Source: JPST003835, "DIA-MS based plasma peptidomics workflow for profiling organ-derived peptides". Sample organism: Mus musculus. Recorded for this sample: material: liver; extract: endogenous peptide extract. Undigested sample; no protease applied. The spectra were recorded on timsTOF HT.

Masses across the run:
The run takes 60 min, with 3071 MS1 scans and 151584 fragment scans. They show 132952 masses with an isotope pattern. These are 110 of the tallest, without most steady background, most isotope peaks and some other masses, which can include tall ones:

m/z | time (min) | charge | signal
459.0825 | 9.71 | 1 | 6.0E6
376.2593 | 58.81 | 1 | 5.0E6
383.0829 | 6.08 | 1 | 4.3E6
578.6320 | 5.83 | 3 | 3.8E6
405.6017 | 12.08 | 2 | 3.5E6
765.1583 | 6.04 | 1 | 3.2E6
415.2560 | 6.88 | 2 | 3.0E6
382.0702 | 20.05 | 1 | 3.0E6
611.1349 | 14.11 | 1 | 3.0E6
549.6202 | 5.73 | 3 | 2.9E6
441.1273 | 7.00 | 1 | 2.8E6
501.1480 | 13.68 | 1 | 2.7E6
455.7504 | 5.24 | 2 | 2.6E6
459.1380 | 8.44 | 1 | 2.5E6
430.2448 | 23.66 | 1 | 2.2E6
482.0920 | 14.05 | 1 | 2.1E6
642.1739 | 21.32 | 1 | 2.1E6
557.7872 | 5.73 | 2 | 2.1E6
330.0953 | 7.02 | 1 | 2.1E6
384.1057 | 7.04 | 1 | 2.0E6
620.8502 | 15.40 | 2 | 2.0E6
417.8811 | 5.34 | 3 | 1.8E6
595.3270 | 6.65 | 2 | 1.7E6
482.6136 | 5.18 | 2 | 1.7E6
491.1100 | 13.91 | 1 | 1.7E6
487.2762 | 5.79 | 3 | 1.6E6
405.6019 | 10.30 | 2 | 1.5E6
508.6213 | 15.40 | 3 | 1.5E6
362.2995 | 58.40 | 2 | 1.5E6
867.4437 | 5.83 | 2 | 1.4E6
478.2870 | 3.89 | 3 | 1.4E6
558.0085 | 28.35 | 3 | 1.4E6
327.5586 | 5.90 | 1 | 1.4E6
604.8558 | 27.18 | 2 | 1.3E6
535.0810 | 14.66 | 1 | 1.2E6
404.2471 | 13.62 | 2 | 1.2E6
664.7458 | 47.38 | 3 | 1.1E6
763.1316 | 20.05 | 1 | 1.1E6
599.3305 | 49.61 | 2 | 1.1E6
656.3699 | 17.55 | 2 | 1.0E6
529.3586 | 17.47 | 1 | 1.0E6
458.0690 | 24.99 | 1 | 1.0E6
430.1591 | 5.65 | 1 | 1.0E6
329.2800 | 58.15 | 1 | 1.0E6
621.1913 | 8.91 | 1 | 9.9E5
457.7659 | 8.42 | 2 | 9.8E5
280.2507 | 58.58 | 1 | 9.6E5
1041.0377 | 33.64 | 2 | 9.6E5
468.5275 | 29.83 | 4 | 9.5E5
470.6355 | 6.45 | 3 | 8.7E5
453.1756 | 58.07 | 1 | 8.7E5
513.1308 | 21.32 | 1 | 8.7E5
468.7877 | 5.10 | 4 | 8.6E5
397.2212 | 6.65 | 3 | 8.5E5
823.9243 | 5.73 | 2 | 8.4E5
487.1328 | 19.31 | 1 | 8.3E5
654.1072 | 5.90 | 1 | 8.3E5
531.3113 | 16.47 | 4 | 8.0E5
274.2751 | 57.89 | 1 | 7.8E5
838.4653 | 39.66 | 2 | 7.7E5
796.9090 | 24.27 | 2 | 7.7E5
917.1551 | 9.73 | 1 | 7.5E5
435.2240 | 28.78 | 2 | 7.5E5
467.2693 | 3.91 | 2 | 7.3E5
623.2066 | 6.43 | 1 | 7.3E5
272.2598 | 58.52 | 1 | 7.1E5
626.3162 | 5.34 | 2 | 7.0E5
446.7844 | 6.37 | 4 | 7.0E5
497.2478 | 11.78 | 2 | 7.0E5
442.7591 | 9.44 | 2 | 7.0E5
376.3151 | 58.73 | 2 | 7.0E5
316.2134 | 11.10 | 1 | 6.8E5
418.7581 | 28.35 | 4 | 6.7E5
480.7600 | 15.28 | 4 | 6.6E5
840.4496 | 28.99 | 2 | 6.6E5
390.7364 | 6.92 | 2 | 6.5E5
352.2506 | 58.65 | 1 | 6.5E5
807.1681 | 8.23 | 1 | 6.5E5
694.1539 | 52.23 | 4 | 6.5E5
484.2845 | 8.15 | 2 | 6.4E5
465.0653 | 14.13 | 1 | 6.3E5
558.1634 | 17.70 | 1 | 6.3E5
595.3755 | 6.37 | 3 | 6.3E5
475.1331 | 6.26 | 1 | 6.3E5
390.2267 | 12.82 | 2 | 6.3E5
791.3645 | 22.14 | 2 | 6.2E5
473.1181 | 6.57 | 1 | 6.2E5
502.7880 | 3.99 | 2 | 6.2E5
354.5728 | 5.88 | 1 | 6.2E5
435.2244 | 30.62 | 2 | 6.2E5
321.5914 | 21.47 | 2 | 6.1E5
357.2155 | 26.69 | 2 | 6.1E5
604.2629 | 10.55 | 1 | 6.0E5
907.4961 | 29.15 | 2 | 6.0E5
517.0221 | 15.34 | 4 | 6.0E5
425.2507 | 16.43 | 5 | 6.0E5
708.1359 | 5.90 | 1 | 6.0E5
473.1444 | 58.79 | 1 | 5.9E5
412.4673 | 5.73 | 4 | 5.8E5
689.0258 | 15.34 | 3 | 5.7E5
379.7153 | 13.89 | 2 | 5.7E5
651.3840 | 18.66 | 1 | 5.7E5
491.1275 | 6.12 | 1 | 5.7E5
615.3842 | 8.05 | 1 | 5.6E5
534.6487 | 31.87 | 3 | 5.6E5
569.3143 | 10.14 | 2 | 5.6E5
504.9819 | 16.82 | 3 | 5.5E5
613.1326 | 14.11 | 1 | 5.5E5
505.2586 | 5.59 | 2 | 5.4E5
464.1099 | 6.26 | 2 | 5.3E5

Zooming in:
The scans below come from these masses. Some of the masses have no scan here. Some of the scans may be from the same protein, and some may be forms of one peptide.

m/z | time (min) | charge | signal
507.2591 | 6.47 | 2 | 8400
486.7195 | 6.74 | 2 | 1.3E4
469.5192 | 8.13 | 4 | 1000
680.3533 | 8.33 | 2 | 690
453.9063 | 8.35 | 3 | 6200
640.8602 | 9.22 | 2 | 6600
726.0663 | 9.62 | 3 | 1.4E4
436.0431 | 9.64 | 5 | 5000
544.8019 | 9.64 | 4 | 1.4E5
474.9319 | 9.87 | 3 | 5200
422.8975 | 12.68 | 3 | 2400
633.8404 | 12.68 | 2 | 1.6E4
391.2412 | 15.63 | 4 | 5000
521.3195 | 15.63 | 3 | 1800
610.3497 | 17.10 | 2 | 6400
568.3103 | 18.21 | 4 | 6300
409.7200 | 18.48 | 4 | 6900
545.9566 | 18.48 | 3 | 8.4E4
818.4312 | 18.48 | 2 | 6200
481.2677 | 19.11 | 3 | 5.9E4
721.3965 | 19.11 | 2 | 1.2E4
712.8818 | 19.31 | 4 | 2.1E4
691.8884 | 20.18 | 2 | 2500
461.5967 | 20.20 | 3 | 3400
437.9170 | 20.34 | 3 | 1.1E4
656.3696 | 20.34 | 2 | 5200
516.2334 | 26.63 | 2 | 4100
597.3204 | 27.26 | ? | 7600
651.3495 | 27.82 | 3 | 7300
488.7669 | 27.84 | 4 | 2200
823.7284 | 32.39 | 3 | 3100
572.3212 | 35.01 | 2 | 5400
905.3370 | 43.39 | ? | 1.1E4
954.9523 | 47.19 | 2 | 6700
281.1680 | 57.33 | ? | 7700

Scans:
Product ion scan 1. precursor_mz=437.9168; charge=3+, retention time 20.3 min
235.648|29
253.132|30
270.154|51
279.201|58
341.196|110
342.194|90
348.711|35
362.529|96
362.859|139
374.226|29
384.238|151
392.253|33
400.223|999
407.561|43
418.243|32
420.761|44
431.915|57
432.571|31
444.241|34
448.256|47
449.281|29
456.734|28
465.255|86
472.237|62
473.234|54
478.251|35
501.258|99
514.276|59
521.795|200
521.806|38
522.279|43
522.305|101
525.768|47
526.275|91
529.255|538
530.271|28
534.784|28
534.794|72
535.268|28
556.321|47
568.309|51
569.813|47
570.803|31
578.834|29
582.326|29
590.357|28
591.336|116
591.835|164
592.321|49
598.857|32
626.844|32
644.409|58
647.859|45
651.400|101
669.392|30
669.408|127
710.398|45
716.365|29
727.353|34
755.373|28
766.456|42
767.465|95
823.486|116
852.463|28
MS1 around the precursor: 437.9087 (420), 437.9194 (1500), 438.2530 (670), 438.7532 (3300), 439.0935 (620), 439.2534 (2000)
Leading candidate: (ac)-ARAMGPERRLL
Assignment confidence: almost certain
Source protein: 60 kDa lysophospholipase (Aspg, A0JNU3)
Identified fragments:
y4++	279.201
y6++	392.253
y7++	420.761
y9++	521.795
b2	270.154
b3	341.196
b4	472.237
b5	529.255
y5-NH3	669.408
y6-NH3	766.456
y7-NH3	823.486
y10-NH3++	591.336
b2-NH3	253.132
b9-NH3++	525.768
a4	444.241
p-H2O+++	431.915
y10-NH3++ 13C	591.835

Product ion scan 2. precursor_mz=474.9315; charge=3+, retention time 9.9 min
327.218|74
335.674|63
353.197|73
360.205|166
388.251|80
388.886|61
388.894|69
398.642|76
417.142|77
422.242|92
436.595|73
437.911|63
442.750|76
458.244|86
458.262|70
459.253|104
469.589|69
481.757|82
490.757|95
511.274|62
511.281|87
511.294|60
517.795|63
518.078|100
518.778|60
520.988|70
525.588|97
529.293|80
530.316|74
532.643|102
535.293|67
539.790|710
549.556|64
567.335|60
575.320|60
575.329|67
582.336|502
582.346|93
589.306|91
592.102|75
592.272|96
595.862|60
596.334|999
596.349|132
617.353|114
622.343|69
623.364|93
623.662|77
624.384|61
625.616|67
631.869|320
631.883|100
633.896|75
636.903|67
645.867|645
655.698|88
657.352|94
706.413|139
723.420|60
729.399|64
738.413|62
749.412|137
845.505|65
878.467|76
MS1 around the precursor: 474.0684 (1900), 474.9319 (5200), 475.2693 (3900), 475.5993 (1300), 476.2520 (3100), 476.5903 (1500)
Leading candidate: RAVMAAGARHGLVN
Assignment confidence: almost certain
Source protein: Sarcosine dehydrogenase, mitochondrial (Sardh, Q99LB7)
Identified fragments:
b3	327.218
b5	529.293
b7	657.352
b9++	442.750
b10++	511.274
b11++	539.790
b12++	596.334
b13++	645.867
y7-NH3	749.412
b5-H2O	511.281

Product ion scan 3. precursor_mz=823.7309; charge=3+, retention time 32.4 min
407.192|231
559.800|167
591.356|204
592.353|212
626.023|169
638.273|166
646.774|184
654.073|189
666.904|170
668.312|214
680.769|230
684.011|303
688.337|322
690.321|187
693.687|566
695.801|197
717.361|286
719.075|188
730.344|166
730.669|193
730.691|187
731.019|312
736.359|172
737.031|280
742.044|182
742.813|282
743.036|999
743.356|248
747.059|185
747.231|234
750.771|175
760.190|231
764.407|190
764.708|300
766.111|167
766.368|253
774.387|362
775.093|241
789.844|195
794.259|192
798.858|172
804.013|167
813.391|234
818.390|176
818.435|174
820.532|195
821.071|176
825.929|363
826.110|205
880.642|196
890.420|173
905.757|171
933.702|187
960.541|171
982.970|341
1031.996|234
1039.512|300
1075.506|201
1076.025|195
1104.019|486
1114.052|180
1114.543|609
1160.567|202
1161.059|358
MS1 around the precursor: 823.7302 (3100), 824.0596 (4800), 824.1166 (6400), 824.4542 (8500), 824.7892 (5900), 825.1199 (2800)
Leading candidate: (ac)-AEPSAPESKHKSSLNSSPWSGLM
Assignment confidence: highly likely
Source protein: Dolichyl-diphosphooligosaccharide--protein glycosyltransferase subunit STT3B (Stt3b, Q3TDQ1)
Identified fragments:
y4	407.192
y6	690.321
y21++	1114.052
b17++	890.420
b19++	1031.996
b20++	1075.506
b21++	1104.019
b22++	1160.567
y13-H2O++	688.337
b22++ 13C	1161.059

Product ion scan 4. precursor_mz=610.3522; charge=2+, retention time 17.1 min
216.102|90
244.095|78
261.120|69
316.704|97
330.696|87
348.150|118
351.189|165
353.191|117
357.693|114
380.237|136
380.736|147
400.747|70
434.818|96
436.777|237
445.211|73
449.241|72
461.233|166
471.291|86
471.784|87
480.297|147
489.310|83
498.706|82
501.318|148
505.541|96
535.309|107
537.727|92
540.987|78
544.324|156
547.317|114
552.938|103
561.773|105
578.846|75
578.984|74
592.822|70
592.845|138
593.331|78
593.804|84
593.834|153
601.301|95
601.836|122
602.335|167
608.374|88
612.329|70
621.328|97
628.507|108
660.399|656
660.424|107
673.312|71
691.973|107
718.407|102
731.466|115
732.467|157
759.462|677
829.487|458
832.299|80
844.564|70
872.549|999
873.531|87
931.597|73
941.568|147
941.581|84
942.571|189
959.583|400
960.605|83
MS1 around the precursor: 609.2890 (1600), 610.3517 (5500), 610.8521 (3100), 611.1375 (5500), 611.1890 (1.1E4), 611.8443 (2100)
Leading candidate: GHRPVLVLSQN
Assignment confidence: almost certain
Source protein: T-complex protein 1 subunit gamma (Cct3, P80318)
Identified fragments:
y2	261.120
y3	348.150
y4	461.233
b3	351.189
b5	547.317
b6	660.399
b6++	330.696
b7	759.462
b7++	380.237
b8	872.549
b8++	436.777
b9	959.583
b9++	480.297
b10++	544.324
y2-NH3	244.095
b9-H2O	941.568
b9-H2O++	471.291
b9-NH3++	471.784
b10-H2O++	535.309
a7	731.466
p-NH3++	601.836
p-NH3++ 13C	602.335

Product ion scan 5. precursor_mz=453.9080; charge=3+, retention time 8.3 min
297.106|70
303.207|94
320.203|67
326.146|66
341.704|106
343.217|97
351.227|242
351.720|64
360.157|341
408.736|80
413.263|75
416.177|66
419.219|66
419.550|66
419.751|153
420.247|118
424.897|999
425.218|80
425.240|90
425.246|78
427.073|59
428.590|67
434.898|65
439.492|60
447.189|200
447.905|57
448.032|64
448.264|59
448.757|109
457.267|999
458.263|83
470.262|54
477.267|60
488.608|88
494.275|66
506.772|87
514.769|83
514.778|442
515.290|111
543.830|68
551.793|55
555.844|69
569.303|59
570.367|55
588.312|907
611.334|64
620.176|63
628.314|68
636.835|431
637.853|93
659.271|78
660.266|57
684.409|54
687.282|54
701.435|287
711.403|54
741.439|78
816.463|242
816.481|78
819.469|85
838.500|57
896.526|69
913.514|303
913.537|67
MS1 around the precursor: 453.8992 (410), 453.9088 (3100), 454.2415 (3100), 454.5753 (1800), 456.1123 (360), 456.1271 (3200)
Leading candidate: SPFDPDNKRVKG
Assignment confidence: almost certain
Source protein: Sarcosine dehydrogenase, mitochondrial (Sardh, Q99LB7)
Identified fragments:
y3	303.207
y6	701.435
y6++	351.227
y7	816.463
y7++	408.736
y8	913.514
y8++	457.267
y9++	514.778
y10++	588.312
y11++	636.835
y11+++	424.897
b4	447.189
b6	659.271
y5-NH3	570.367
y6-NH3	684.409
y8-H2O++	448.264
y8-NH3++	448.757
y11-NH3++	628.314
p-H2O+++	447.905
internal-PFD	360.157

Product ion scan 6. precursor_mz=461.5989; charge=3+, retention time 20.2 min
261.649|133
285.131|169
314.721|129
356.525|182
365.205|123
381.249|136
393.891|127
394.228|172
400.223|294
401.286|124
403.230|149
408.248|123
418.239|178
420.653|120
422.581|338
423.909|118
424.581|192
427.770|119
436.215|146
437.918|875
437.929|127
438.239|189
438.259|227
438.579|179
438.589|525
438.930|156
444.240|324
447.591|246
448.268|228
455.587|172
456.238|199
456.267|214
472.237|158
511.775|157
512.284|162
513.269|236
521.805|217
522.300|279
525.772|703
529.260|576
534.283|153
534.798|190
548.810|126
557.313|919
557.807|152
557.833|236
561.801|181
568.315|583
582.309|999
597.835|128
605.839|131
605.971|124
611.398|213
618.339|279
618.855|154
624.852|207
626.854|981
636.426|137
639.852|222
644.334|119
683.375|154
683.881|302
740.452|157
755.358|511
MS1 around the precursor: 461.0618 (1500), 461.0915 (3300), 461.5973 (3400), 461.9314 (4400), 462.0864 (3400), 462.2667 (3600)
Compared with scan 1, this peptide measures about 71.05 Da heavier. Shared peaks include scan 1's b4 and b5. Shifted by that mass, divided by the ion's charge: scan 1's y4++ to 314.721 (y5++ here), y6++ to 427.770 (y7++ here), y9++ to 557.313 (y10++ here).
Leading candidate: (ac)-ARAMGPERRLLA
Assignment confidence: almost certain
Source protein: 60 kDa lysophospholipase (Aspg, A0JNU3)
Identified fragments:
y5++	314.721
y7++	427.770
y8++	456.267
y9++	521.805
y10++	557.313
b4	472.237
b5	529.260
b7	755.358
b8++	456.238
b9++	534.283
y5-NH3	611.398
y6-NH3	740.452
y10-NH3++	548.810
y11-NH3++	626.854
b9-NH3++	525.772
b10-NH3++	582.309
a4	444.240
p-H2O+++	455.587

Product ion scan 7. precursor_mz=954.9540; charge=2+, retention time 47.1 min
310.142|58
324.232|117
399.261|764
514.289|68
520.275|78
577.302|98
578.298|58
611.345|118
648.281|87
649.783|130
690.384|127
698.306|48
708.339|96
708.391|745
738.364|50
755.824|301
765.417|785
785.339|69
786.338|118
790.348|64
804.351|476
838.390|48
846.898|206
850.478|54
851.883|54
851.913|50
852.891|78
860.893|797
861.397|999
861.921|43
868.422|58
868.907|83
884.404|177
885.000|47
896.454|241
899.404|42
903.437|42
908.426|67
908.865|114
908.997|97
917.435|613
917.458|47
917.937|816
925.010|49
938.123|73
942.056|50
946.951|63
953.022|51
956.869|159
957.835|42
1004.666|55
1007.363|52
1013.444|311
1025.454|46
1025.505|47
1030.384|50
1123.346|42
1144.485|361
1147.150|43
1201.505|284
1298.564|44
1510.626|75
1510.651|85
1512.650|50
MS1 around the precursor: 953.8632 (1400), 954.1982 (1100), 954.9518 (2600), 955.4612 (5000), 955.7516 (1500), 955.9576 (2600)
Leading candidate: SSWWTHVEMGPPDPILG
Assignment confidence: almost certain
Source protein: Aspartate aminotransferase, mitochondrial (Got2, P05202)
Identified fragments:
y4	399.261
y5	514.289
y6	611.345
y7	708.391
y8	765.417
y9	896.454
y10	1025.505
b5	648.281
b6	785.339
b7	884.404
b8	1013.444
b9	1144.485
b10	1201.505
b11	1298.564
b11++	649.783
b12++	698.306
b13	1510.651
b13++	755.824
b14++	804.351
b15++	860.893
b16++	917.435
y7-H2O	690.384
b15-H2O++	851.883
b16-H2O++	908.426
internal-PPD	310.142
internal-PPDPI	520.275
b15++ 13C	861.397
b16++ 13C	917.937

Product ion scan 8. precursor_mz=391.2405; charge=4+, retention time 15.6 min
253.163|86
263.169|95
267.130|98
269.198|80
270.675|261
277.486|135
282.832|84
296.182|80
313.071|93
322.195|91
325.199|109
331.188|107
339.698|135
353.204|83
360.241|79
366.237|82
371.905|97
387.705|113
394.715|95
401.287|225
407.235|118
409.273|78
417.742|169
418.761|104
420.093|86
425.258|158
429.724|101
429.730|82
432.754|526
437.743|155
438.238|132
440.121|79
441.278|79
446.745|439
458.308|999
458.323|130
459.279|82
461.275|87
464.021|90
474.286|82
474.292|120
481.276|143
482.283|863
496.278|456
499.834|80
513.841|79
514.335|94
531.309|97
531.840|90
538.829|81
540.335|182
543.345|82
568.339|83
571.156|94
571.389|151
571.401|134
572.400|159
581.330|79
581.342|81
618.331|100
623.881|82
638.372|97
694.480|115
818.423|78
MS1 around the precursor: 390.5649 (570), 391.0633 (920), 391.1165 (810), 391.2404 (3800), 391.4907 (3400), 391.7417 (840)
Leading candidate: AVRGRHQSVIGLLR
Assignment confidence: highly likely
Source protein: 60 kDa lysophospholipase (Aspg, A0JNU3)
Identified fragments:
y3	401.287
y4	458.308
y5	571.389
b5	540.335
b5++	270.675
b8++	446.745
b9++	496.278
b9+++	331.188
b11++	581.330
y4-NH3	441.278
y10-NH3++	581.342
b7-NH3++	394.715
b8-H2O++	437.743
b8-NH3++	438.238

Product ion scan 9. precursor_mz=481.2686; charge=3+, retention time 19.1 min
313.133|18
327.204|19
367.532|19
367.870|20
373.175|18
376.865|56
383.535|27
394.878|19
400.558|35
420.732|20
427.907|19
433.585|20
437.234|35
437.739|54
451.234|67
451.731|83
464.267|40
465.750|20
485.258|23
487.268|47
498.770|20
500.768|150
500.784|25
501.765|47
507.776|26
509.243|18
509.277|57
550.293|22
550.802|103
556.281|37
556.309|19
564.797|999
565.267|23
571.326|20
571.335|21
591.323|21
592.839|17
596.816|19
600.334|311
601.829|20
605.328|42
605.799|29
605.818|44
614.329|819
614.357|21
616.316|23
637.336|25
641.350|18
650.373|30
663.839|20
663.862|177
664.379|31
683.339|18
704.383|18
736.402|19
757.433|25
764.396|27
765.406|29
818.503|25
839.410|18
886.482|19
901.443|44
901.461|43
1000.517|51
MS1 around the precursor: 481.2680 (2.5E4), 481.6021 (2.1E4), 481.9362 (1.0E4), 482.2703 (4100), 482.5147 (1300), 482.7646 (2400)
Leading candidate: NAWHRVHVQVVP
Assignment confidence: almost certain
Source protein: Sulfite oxidase, mitochondrial (Suox, Q8R086)
Identified fragments:
y11++	664.379
b6	764.396
b7	901.461
b7++	451.234
b8	1000.517
b8++	500.768
b9++	564.797
b10++	614.329
b11++	663.862
b9-NH3++	556.281
b10-H2O++	605.328
b10-NH3++	605.818
a6	736.402
internal-VQV	327.204
internal-VHVQ	464.267

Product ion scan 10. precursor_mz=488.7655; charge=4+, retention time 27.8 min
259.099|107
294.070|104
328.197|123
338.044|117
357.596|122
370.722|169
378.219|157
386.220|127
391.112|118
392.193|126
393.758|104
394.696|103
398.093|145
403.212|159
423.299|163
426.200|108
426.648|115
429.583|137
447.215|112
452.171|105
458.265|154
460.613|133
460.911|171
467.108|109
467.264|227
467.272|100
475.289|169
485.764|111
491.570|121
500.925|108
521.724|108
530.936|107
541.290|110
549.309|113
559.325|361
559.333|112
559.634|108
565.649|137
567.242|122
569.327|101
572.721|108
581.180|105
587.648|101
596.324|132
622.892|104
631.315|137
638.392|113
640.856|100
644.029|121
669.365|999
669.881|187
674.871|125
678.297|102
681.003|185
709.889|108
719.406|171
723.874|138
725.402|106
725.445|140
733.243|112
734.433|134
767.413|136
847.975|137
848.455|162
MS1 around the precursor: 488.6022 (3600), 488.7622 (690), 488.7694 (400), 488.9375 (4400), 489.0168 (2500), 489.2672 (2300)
Leading candidate: GVTSGNVGYLAHAIHQVTK
Assignment confidence: highly likely
Source protein: Aspartate aminotransferase, mitochondrial (Got2, P05202)
Identified fragments:
y4	475.289
y8++	467.264
y10++	559.325
y11++	640.856
y12++	669.365
y4-NH3	458.265
y13-H2O++	709.889
y14-NH3++	767.413

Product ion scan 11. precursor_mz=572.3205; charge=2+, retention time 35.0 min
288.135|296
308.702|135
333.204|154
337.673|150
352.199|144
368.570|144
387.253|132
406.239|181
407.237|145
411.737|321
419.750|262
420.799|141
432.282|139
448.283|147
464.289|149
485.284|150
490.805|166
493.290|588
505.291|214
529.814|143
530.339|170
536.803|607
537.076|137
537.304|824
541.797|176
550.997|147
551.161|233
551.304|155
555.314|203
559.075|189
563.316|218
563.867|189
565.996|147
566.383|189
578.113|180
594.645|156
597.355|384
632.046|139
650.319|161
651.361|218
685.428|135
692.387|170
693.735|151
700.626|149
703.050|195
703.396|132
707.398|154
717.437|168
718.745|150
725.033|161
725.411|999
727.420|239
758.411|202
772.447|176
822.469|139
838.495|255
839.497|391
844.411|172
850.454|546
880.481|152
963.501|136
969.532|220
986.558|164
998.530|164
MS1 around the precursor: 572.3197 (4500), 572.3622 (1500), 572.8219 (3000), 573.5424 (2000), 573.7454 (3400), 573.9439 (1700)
Leading candidate: ASFLQRFFK
Assignment confidence: almost certain
Source protein: Aspartate aminotransferase, mitochondrial (Got2, P05202)
Identified fragments:
y4	597.355
y5	725.411
y6	838.495
y6++	419.750
y7++	493.290
y8++	536.803
b6	703.396
b6++	352.199
b7	850.454
b3-H2O	288.135
a7	822.469
p-H2O++	563.316

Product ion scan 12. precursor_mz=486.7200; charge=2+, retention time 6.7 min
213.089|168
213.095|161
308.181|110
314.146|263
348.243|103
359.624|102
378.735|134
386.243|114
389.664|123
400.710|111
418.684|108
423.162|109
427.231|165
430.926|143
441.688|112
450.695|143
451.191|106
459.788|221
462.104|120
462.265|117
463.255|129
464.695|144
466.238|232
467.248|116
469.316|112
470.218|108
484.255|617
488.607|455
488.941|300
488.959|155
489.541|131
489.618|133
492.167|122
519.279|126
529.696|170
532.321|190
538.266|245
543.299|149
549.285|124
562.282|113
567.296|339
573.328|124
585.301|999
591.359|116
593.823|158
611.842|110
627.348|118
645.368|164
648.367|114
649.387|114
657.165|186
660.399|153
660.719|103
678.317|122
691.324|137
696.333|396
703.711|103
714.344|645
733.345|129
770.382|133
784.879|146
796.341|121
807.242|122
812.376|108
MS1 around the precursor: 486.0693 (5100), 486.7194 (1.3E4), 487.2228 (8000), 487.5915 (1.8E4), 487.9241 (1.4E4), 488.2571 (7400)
Leading candidate: EEETGLHTG
Assignment confidence: almost certain
Source protein: Sarcosine dehydrogenase, mitochondrial (Sardh, Q99LB7)
Identified fragments:
y3	314.146
y4	427.231
y5	484.255
y6	585.301
y7	714.344
y5-H2O	466.238
y7-H2O	696.333

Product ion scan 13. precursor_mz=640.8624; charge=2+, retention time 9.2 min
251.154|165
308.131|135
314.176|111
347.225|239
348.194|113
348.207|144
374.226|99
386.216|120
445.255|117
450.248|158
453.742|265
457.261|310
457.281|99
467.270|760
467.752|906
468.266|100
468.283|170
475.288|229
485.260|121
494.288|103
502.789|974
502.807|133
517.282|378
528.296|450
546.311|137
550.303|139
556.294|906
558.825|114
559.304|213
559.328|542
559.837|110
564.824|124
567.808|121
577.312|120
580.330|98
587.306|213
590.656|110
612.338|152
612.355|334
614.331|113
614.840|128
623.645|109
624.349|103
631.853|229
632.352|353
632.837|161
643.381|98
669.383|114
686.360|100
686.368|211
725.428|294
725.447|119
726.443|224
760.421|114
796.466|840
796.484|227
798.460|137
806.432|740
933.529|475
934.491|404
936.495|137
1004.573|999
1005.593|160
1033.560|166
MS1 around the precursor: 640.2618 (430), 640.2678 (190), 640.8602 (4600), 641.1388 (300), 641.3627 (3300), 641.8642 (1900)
Against scan 10, this peptide measures about 671.32 Da lighter. Shared peaks include that scan's y4, y8++ and y10++.
Leading candidate: YLAHAIHQVTK
Assignment confidence: almost certain
Source protein: Aspartate aminotransferase, mitochondrial (Got2, P05202)
Identified fragments:
y3	347.225
y4	475.288
y5	612.338
y6	725.428
y7	796.466
y8	933.529
y8++	467.270
y9	1004.573
y9++	502.789
y10++	559.328
b3	348.194
b4	485.260
b5	556.294
b6	669.383
b7	806.432
b8	934.491
b8++	467.752
b9	1033.560
b9++	517.282
b10++	567.808
y4-H2O	457.281
b10-NH3++	559.304
a5	528.296
p-H2O++	631.853
p-NH3++	632.352
internal-AIHQ	450.248

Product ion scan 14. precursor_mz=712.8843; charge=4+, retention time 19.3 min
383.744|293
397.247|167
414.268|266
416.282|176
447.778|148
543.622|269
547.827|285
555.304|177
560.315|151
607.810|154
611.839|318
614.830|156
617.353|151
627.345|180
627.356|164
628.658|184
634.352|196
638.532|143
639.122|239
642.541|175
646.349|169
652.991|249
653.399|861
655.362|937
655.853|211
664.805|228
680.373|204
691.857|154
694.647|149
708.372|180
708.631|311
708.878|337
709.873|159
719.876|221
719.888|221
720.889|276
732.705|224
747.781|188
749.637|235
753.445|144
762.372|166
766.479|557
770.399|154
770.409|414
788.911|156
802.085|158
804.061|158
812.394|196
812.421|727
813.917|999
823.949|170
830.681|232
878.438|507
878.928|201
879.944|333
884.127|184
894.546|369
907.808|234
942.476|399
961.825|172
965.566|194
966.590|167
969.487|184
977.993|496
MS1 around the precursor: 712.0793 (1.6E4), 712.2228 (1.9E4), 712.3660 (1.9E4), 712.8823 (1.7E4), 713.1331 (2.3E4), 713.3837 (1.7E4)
Leading candidate: unassigned

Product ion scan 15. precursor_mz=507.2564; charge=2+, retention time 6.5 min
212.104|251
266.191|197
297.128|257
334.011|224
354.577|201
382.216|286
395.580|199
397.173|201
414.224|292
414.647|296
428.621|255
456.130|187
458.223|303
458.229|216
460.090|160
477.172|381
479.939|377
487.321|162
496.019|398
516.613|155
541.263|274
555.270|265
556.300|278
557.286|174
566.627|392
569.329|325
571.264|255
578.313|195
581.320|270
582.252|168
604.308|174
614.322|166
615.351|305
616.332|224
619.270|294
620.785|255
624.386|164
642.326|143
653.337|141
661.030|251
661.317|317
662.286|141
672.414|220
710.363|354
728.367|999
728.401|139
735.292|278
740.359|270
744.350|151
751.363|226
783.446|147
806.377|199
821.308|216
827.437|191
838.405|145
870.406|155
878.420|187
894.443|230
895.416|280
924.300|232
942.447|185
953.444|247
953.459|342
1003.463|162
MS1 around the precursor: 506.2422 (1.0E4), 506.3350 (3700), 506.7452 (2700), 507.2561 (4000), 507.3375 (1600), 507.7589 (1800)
Leading candidate: ADVNRPPGST
Assignment confidence: almost certain
Source protein: Sarcosine dehydrogenase, mitochondrial (Sardh, Q99LB7)
Identified fragments:
y5	458.223
y6	614.322
y7	728.367
y8	827.437
y8++	414.224
b6	653.337
b9	894.443
y7-H2O	710.363

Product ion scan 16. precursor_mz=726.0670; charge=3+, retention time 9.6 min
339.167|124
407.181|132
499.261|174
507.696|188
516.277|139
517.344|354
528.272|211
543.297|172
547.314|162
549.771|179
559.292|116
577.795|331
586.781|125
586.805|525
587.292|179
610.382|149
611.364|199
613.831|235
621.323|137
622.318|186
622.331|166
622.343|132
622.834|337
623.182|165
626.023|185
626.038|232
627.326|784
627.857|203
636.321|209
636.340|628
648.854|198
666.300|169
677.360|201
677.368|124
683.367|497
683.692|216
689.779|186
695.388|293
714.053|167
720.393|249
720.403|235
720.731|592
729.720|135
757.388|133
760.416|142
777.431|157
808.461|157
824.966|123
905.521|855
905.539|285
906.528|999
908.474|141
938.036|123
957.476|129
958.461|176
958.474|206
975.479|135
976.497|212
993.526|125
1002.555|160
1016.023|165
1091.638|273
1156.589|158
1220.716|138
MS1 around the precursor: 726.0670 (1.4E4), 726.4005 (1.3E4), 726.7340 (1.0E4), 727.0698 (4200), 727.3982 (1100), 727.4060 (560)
Leading candidate: ATEARPTTEKSVPYQRTLK
Assignment confidence: almost certain
Source protein: Sarcosine dehydrogenase, mitochondrial (Sardh, Q99LB7)
Identified fragments:
y4	517.344
y6	808.461
y7	905.521
y9	1091.638
y16++	938.036
y17++	1002.555
b9	957.476
b10++	543.297
b11++	586.805
b12++	636.340
b16++	908.474
y17-H2O++	993.526
b11-H2O++	577.795
b12-H2O++	627.326
b14-H2O++	757.388
p-NH3+++	720.393
p-NH3+++ 13C	720.731

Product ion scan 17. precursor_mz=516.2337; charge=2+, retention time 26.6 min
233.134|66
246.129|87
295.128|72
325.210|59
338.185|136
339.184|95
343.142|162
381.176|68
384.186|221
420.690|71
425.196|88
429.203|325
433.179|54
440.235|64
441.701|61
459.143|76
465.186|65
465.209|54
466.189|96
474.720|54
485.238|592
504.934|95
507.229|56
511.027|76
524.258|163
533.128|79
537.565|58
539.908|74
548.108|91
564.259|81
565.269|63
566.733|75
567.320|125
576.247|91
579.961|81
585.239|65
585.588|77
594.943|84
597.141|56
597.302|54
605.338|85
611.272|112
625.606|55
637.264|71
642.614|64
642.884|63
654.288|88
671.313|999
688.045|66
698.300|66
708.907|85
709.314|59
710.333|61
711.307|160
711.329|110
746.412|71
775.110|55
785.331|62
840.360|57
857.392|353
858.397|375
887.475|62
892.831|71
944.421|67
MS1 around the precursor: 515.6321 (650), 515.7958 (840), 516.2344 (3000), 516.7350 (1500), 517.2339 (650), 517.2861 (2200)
Leading candidate: SSWWTHVE
Assignment confidence: almost certain
Source protein: Aspartate aminotransferase, mitochondrial (Got2, P05202)
Identified fragments:
y3	384.186
y4	485.238
y5	671.313
y6	857.392
y6++	429.203
y7	944.421
b6	785.331
b3-H2O	343.142
p-H2O++	507.229
internal-WTH	425.196
internal-WTHV	524.258
internal-WWTH	611.272
y6 13C	858.397

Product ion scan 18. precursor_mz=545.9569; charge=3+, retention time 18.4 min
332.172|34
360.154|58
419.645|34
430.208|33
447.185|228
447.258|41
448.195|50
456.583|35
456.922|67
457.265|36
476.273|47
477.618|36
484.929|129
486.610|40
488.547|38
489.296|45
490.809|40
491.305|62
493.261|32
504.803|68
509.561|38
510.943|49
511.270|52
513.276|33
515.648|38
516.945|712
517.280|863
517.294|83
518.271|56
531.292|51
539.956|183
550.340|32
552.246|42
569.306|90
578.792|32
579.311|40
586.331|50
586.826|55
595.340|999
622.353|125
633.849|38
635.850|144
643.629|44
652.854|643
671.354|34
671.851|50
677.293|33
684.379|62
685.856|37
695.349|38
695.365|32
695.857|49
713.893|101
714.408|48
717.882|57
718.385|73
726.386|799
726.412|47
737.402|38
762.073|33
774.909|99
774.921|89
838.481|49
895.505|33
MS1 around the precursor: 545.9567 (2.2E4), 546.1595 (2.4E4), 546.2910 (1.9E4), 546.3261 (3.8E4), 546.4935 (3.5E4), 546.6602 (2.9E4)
Compared with scan 5, the neutral mass is about 276.15 Da heavier. The peaks in common include that scan's b4. Shifted by that mass, divided by the ion's charge: scan 5's y6++ to 489.296 (y8++ here), y8++ to 595.340 (y10++ here), y9++ to 652.854 (y11++ here), y10++ to 726.386 (y12++ here), y11++ to 774.909 (y13++ here).
Leading candidate: SPFDPDNKRVKGIY
Assignment confidence: almost certain
Source protein: Sarcosine dehydrogenase, mitochondrial (Sardh, Q99LB7)
Identified fragments:
y8++	489.296
y10++	595.340
y11++	652.854
y12++	726.386
y13++	774.909
y13+++	516.945
b4	447.185
b10++	578.792
b12++	671.354
y10-H2O++	586.331
y10-NH3++	586.826
y12-NH3++	717.882
p-H2O+++	539.956
internal-PFD	360.154
y13+++ 13C	517.280
b12++ 13C	671.851
y12-NH3++ 13C	718.385

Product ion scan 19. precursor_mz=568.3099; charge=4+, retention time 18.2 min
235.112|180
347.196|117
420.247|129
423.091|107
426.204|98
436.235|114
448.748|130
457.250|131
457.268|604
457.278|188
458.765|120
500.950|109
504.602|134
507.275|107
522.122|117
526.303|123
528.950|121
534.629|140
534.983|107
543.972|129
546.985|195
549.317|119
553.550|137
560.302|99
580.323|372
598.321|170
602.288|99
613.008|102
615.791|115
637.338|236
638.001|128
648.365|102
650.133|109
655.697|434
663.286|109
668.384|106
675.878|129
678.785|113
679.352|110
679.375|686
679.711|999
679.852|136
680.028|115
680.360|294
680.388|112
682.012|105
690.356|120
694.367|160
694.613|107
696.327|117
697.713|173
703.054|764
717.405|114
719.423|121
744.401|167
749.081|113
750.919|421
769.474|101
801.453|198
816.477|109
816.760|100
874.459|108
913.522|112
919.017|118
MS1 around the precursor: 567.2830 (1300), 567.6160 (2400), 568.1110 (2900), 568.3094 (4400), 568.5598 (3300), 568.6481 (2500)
Relative to scan 5, this peptide measures about 910.51 Da heavier. Recurring here: that scan's y7, y8 and y8++.
Leading candidate: YAAQVHLKSPFDPDNKRVKG
Assignment confidence: highly likely
Source protein: Sarcosine dehydrogenase, mitochondrial (Sardh, Q99LB7)
Identified fragments:
y7	816.477
y8	913.522
y8++	457.268
y12++	680.360
y13++	744.401
y16++	919.017
y16+++	613.008
y17+++	655.697
y18+++	679.375
y19+++	703.054
b2	235.112
b12++	679.352
y8-NH3++	448.748
internal-AQVH	436.235
y18+++ 13C	679.711
b12++ 13C	679.852

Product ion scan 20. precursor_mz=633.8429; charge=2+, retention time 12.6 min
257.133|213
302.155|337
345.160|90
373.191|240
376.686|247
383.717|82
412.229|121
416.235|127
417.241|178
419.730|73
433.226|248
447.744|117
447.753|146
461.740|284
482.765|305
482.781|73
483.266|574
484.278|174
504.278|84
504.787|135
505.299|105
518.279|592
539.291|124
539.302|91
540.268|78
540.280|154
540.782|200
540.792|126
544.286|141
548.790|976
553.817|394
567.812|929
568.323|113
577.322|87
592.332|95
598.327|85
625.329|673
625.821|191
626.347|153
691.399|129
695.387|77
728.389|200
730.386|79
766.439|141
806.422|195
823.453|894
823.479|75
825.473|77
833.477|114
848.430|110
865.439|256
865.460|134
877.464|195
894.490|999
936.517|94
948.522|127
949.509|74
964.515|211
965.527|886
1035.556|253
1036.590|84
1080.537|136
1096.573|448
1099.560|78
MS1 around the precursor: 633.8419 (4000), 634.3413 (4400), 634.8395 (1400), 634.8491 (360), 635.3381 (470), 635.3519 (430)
Against scan 2, the neutral mass is about 156.10 Da lighter. Shifted by that mass, divided by the ion's charge: that scan's b5 to 373.191 (b4 here), b10++ to 433.226 (b9++ here), b11++ to 461.740 (b10++ here), b12++ to 518.279 (b11++ here), b13++ to 567.812 (b12++ here).
Leading candidate: AVMAAGARHGLVN
Assignment confidence: almost certain
Source protein: Sarcosine dehydrogenase, mitochondrial (Sardh, Q99LB7)
Identified fragments:
y5	539.291
y6	695.387
y7	766.439
y7++	383.717
y8	823.453
y8++	412.229
y9	894.490
y9++	447.753
y10	965.527
y10++	483.266
y11	1096.573
y11++	548.790
y12++	598.327
b3	302.155
b4	373.191
b8	728.389
b9	865.439
b9++	433.226
b10++	461.740
b11	1035.556
b11++	518.279
b12++	567.812
y8-NH3	806.422
y9-NH3	877.464
y11-NH3++	540.280
b9-NH3	848.430
p-NH3++	625.329
y11-NH3++ 13C	540.782

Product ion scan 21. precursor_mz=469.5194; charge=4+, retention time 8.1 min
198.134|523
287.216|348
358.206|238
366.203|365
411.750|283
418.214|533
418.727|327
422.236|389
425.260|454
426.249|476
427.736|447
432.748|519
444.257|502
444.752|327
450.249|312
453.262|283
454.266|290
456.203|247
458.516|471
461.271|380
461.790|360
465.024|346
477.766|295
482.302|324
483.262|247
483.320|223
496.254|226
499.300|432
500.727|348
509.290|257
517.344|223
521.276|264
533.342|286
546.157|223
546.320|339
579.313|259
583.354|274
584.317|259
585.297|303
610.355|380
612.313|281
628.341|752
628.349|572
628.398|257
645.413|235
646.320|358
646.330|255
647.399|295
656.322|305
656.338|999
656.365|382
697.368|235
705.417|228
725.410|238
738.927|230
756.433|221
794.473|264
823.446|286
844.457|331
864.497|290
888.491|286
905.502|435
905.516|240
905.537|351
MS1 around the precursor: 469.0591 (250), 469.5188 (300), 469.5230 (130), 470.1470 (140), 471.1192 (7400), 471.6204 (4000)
Against scan 16, the neutral mass is about 301.13 Da lighter. Recurring here: scan 16's y4 and y7. Moved by the same mass: that scan's b9 to 656.338 (b6 here).
Leading candidate: ARPTTEKSVPYQRTLK
Assignment confidence: highly likely
Source protein: Sarcosine dehydrogenase, mitochondrial (Sardh, Q99LB7)
Identified fragments:
y4	517.344
y5	645.413
y7	905.516
y7++	453.262
y9++	546.320
y10++	610.355
y11+++	450.249
y12++	725.410
b4	426.249
b6	656.338
y7-NH3	888.491
y7-H2O++	444.257
y7-NH3++	444.752
b5-H2O	509.290
a6	628.341
internal-QRTL	499.300
internal-PYQRT	646.330

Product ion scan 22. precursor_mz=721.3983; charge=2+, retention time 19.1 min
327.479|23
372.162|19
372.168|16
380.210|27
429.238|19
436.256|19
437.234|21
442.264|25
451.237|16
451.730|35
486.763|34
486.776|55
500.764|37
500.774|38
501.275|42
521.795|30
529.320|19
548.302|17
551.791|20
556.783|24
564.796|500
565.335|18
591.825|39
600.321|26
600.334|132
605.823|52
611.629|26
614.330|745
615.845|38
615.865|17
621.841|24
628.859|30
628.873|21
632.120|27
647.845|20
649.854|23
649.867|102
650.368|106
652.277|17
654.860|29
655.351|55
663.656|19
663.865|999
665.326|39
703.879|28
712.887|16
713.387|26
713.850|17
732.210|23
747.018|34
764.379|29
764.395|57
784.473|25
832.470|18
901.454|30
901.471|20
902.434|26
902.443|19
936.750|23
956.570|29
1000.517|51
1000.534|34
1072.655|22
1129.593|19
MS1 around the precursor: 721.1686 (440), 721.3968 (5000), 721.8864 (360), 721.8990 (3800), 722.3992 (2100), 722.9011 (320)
Same neutral mass as scan 9, in a different charge state and at about the same time. Shared peaks include scan 9's b6, b7, b7++, b8, b8++, b9++, b10++ and b11++.
Leading candidate: NAWHRVHVQVVP
Assignment confidence: almost certain
Source protein: Sulfite oxidase, mitochondrial (Suox, Q8R086)
Identified fragments:
y4	442.264
y10++	628.859
b3	372.168
b5	665.326
b6	764.395
b7	901.454
b7++	451.237
b8	1000.517
b8++	500.764
b9++	564.796
b10++	614.330
b11++	663.865
b10-NH3++	605.823
b11-H2O++	654.860
b11-NH3++	655.351
p-NH3++	712.887
p-NH3++ 13C	713.387

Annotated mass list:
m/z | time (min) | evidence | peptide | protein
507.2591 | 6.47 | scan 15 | ADVNRPPGST | Sardh
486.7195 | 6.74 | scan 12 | EEETGLHTG | Sardh
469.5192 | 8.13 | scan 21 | ARPTTEKSVPYQRTLK | Sardh
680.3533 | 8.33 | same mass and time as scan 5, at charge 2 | SPFDPDNKRVKG | Sardh
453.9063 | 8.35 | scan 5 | SPFDPDNKRVKG | Sardh
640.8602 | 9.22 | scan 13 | YLAHAIHQVTK | Got2
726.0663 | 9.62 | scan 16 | ATEARPTTEKSVPYQRTLK | Sardh
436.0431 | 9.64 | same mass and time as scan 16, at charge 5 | ATEARPTTEKSVPYQRTLK | Sardh
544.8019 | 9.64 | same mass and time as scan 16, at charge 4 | ATEARPTTEKSVPYQRTLK | Sardh
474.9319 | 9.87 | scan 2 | RAVMAAGARHGLVN | Sardh
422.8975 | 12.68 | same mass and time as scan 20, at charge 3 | AVMAAGARHGLVN | Sardh
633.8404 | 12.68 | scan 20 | AVMAAGARHGLVN | Sardh
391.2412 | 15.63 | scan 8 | AVRGRHQSVIGLLR | Aspg
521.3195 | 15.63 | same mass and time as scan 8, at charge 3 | AVRGRHQSVIGLLR | Aspg
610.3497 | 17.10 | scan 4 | GHRPVLVLSQN | Cct3
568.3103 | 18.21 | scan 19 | YAAQVHLKSPFDPDNKRVKG | Sardh
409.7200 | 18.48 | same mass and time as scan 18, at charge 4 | SPFDPDNKRVKGIY | Sardh
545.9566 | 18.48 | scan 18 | SPFDPDNKRVKGIY | Sardh
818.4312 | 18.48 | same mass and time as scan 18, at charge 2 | SPFDPDNKRVKGIY | Sardh
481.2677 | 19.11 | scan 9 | NAWHRVHVQVVP | Suox
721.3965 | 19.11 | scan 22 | NAWHRVHVQVVP | Suox
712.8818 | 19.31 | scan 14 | unknown | -
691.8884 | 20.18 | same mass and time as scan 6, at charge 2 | (ac)-ARAMGPERRLLA | Aspg
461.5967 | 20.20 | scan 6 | (ac)-ARAMGPERRLLA | Aspg
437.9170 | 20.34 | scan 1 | (ac)-ARAMGPERRLL | Aspg
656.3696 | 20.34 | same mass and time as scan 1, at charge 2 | (ac)-ARAMGPERRLL | Aspg
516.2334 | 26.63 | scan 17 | SSWWTHVE | Got2
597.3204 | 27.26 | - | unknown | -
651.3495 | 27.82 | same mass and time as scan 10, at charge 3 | GVTSGNVGYLAHAIHQVTK | Got2
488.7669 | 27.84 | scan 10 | GVTSGNVGYLAHAIHQVTK | Got2
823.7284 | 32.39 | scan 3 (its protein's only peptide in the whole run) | (ac)-AEPSAPESKHKSSLNSSPWSGLM | Stt3b (rests on one peptide)
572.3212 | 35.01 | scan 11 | ASFLQRFFK | Got2
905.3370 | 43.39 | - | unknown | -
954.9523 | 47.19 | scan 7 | SSWWTHVEMGPPDPILG | Got2
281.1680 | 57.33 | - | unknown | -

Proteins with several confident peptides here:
- Scans 1, 6 and 8: 3 peptides of 60 kDa lysophospholipase (Aspg, A0JNU3). These scans cover residues 2-13 and 471-484 of its 564 residues.
- Scans 2, 5, 12, 15, 16, 18, 19, 20 and 21: 9 peptides of Sarcosine dehydrogenase, mitochondrial (Sardh, Q99LB7). These scans cover residues 29-47, 139-147, 597-606, 750-763 and 898-919 of its 919 residues.
- Scans 7, 10, 11, 13 and 17: 5 peptides of Aspartate aminotransferase, mitochondrial (Got2, P05202). These scans cover residues 30-46, 142-150 and 412-430 of its 430 residues.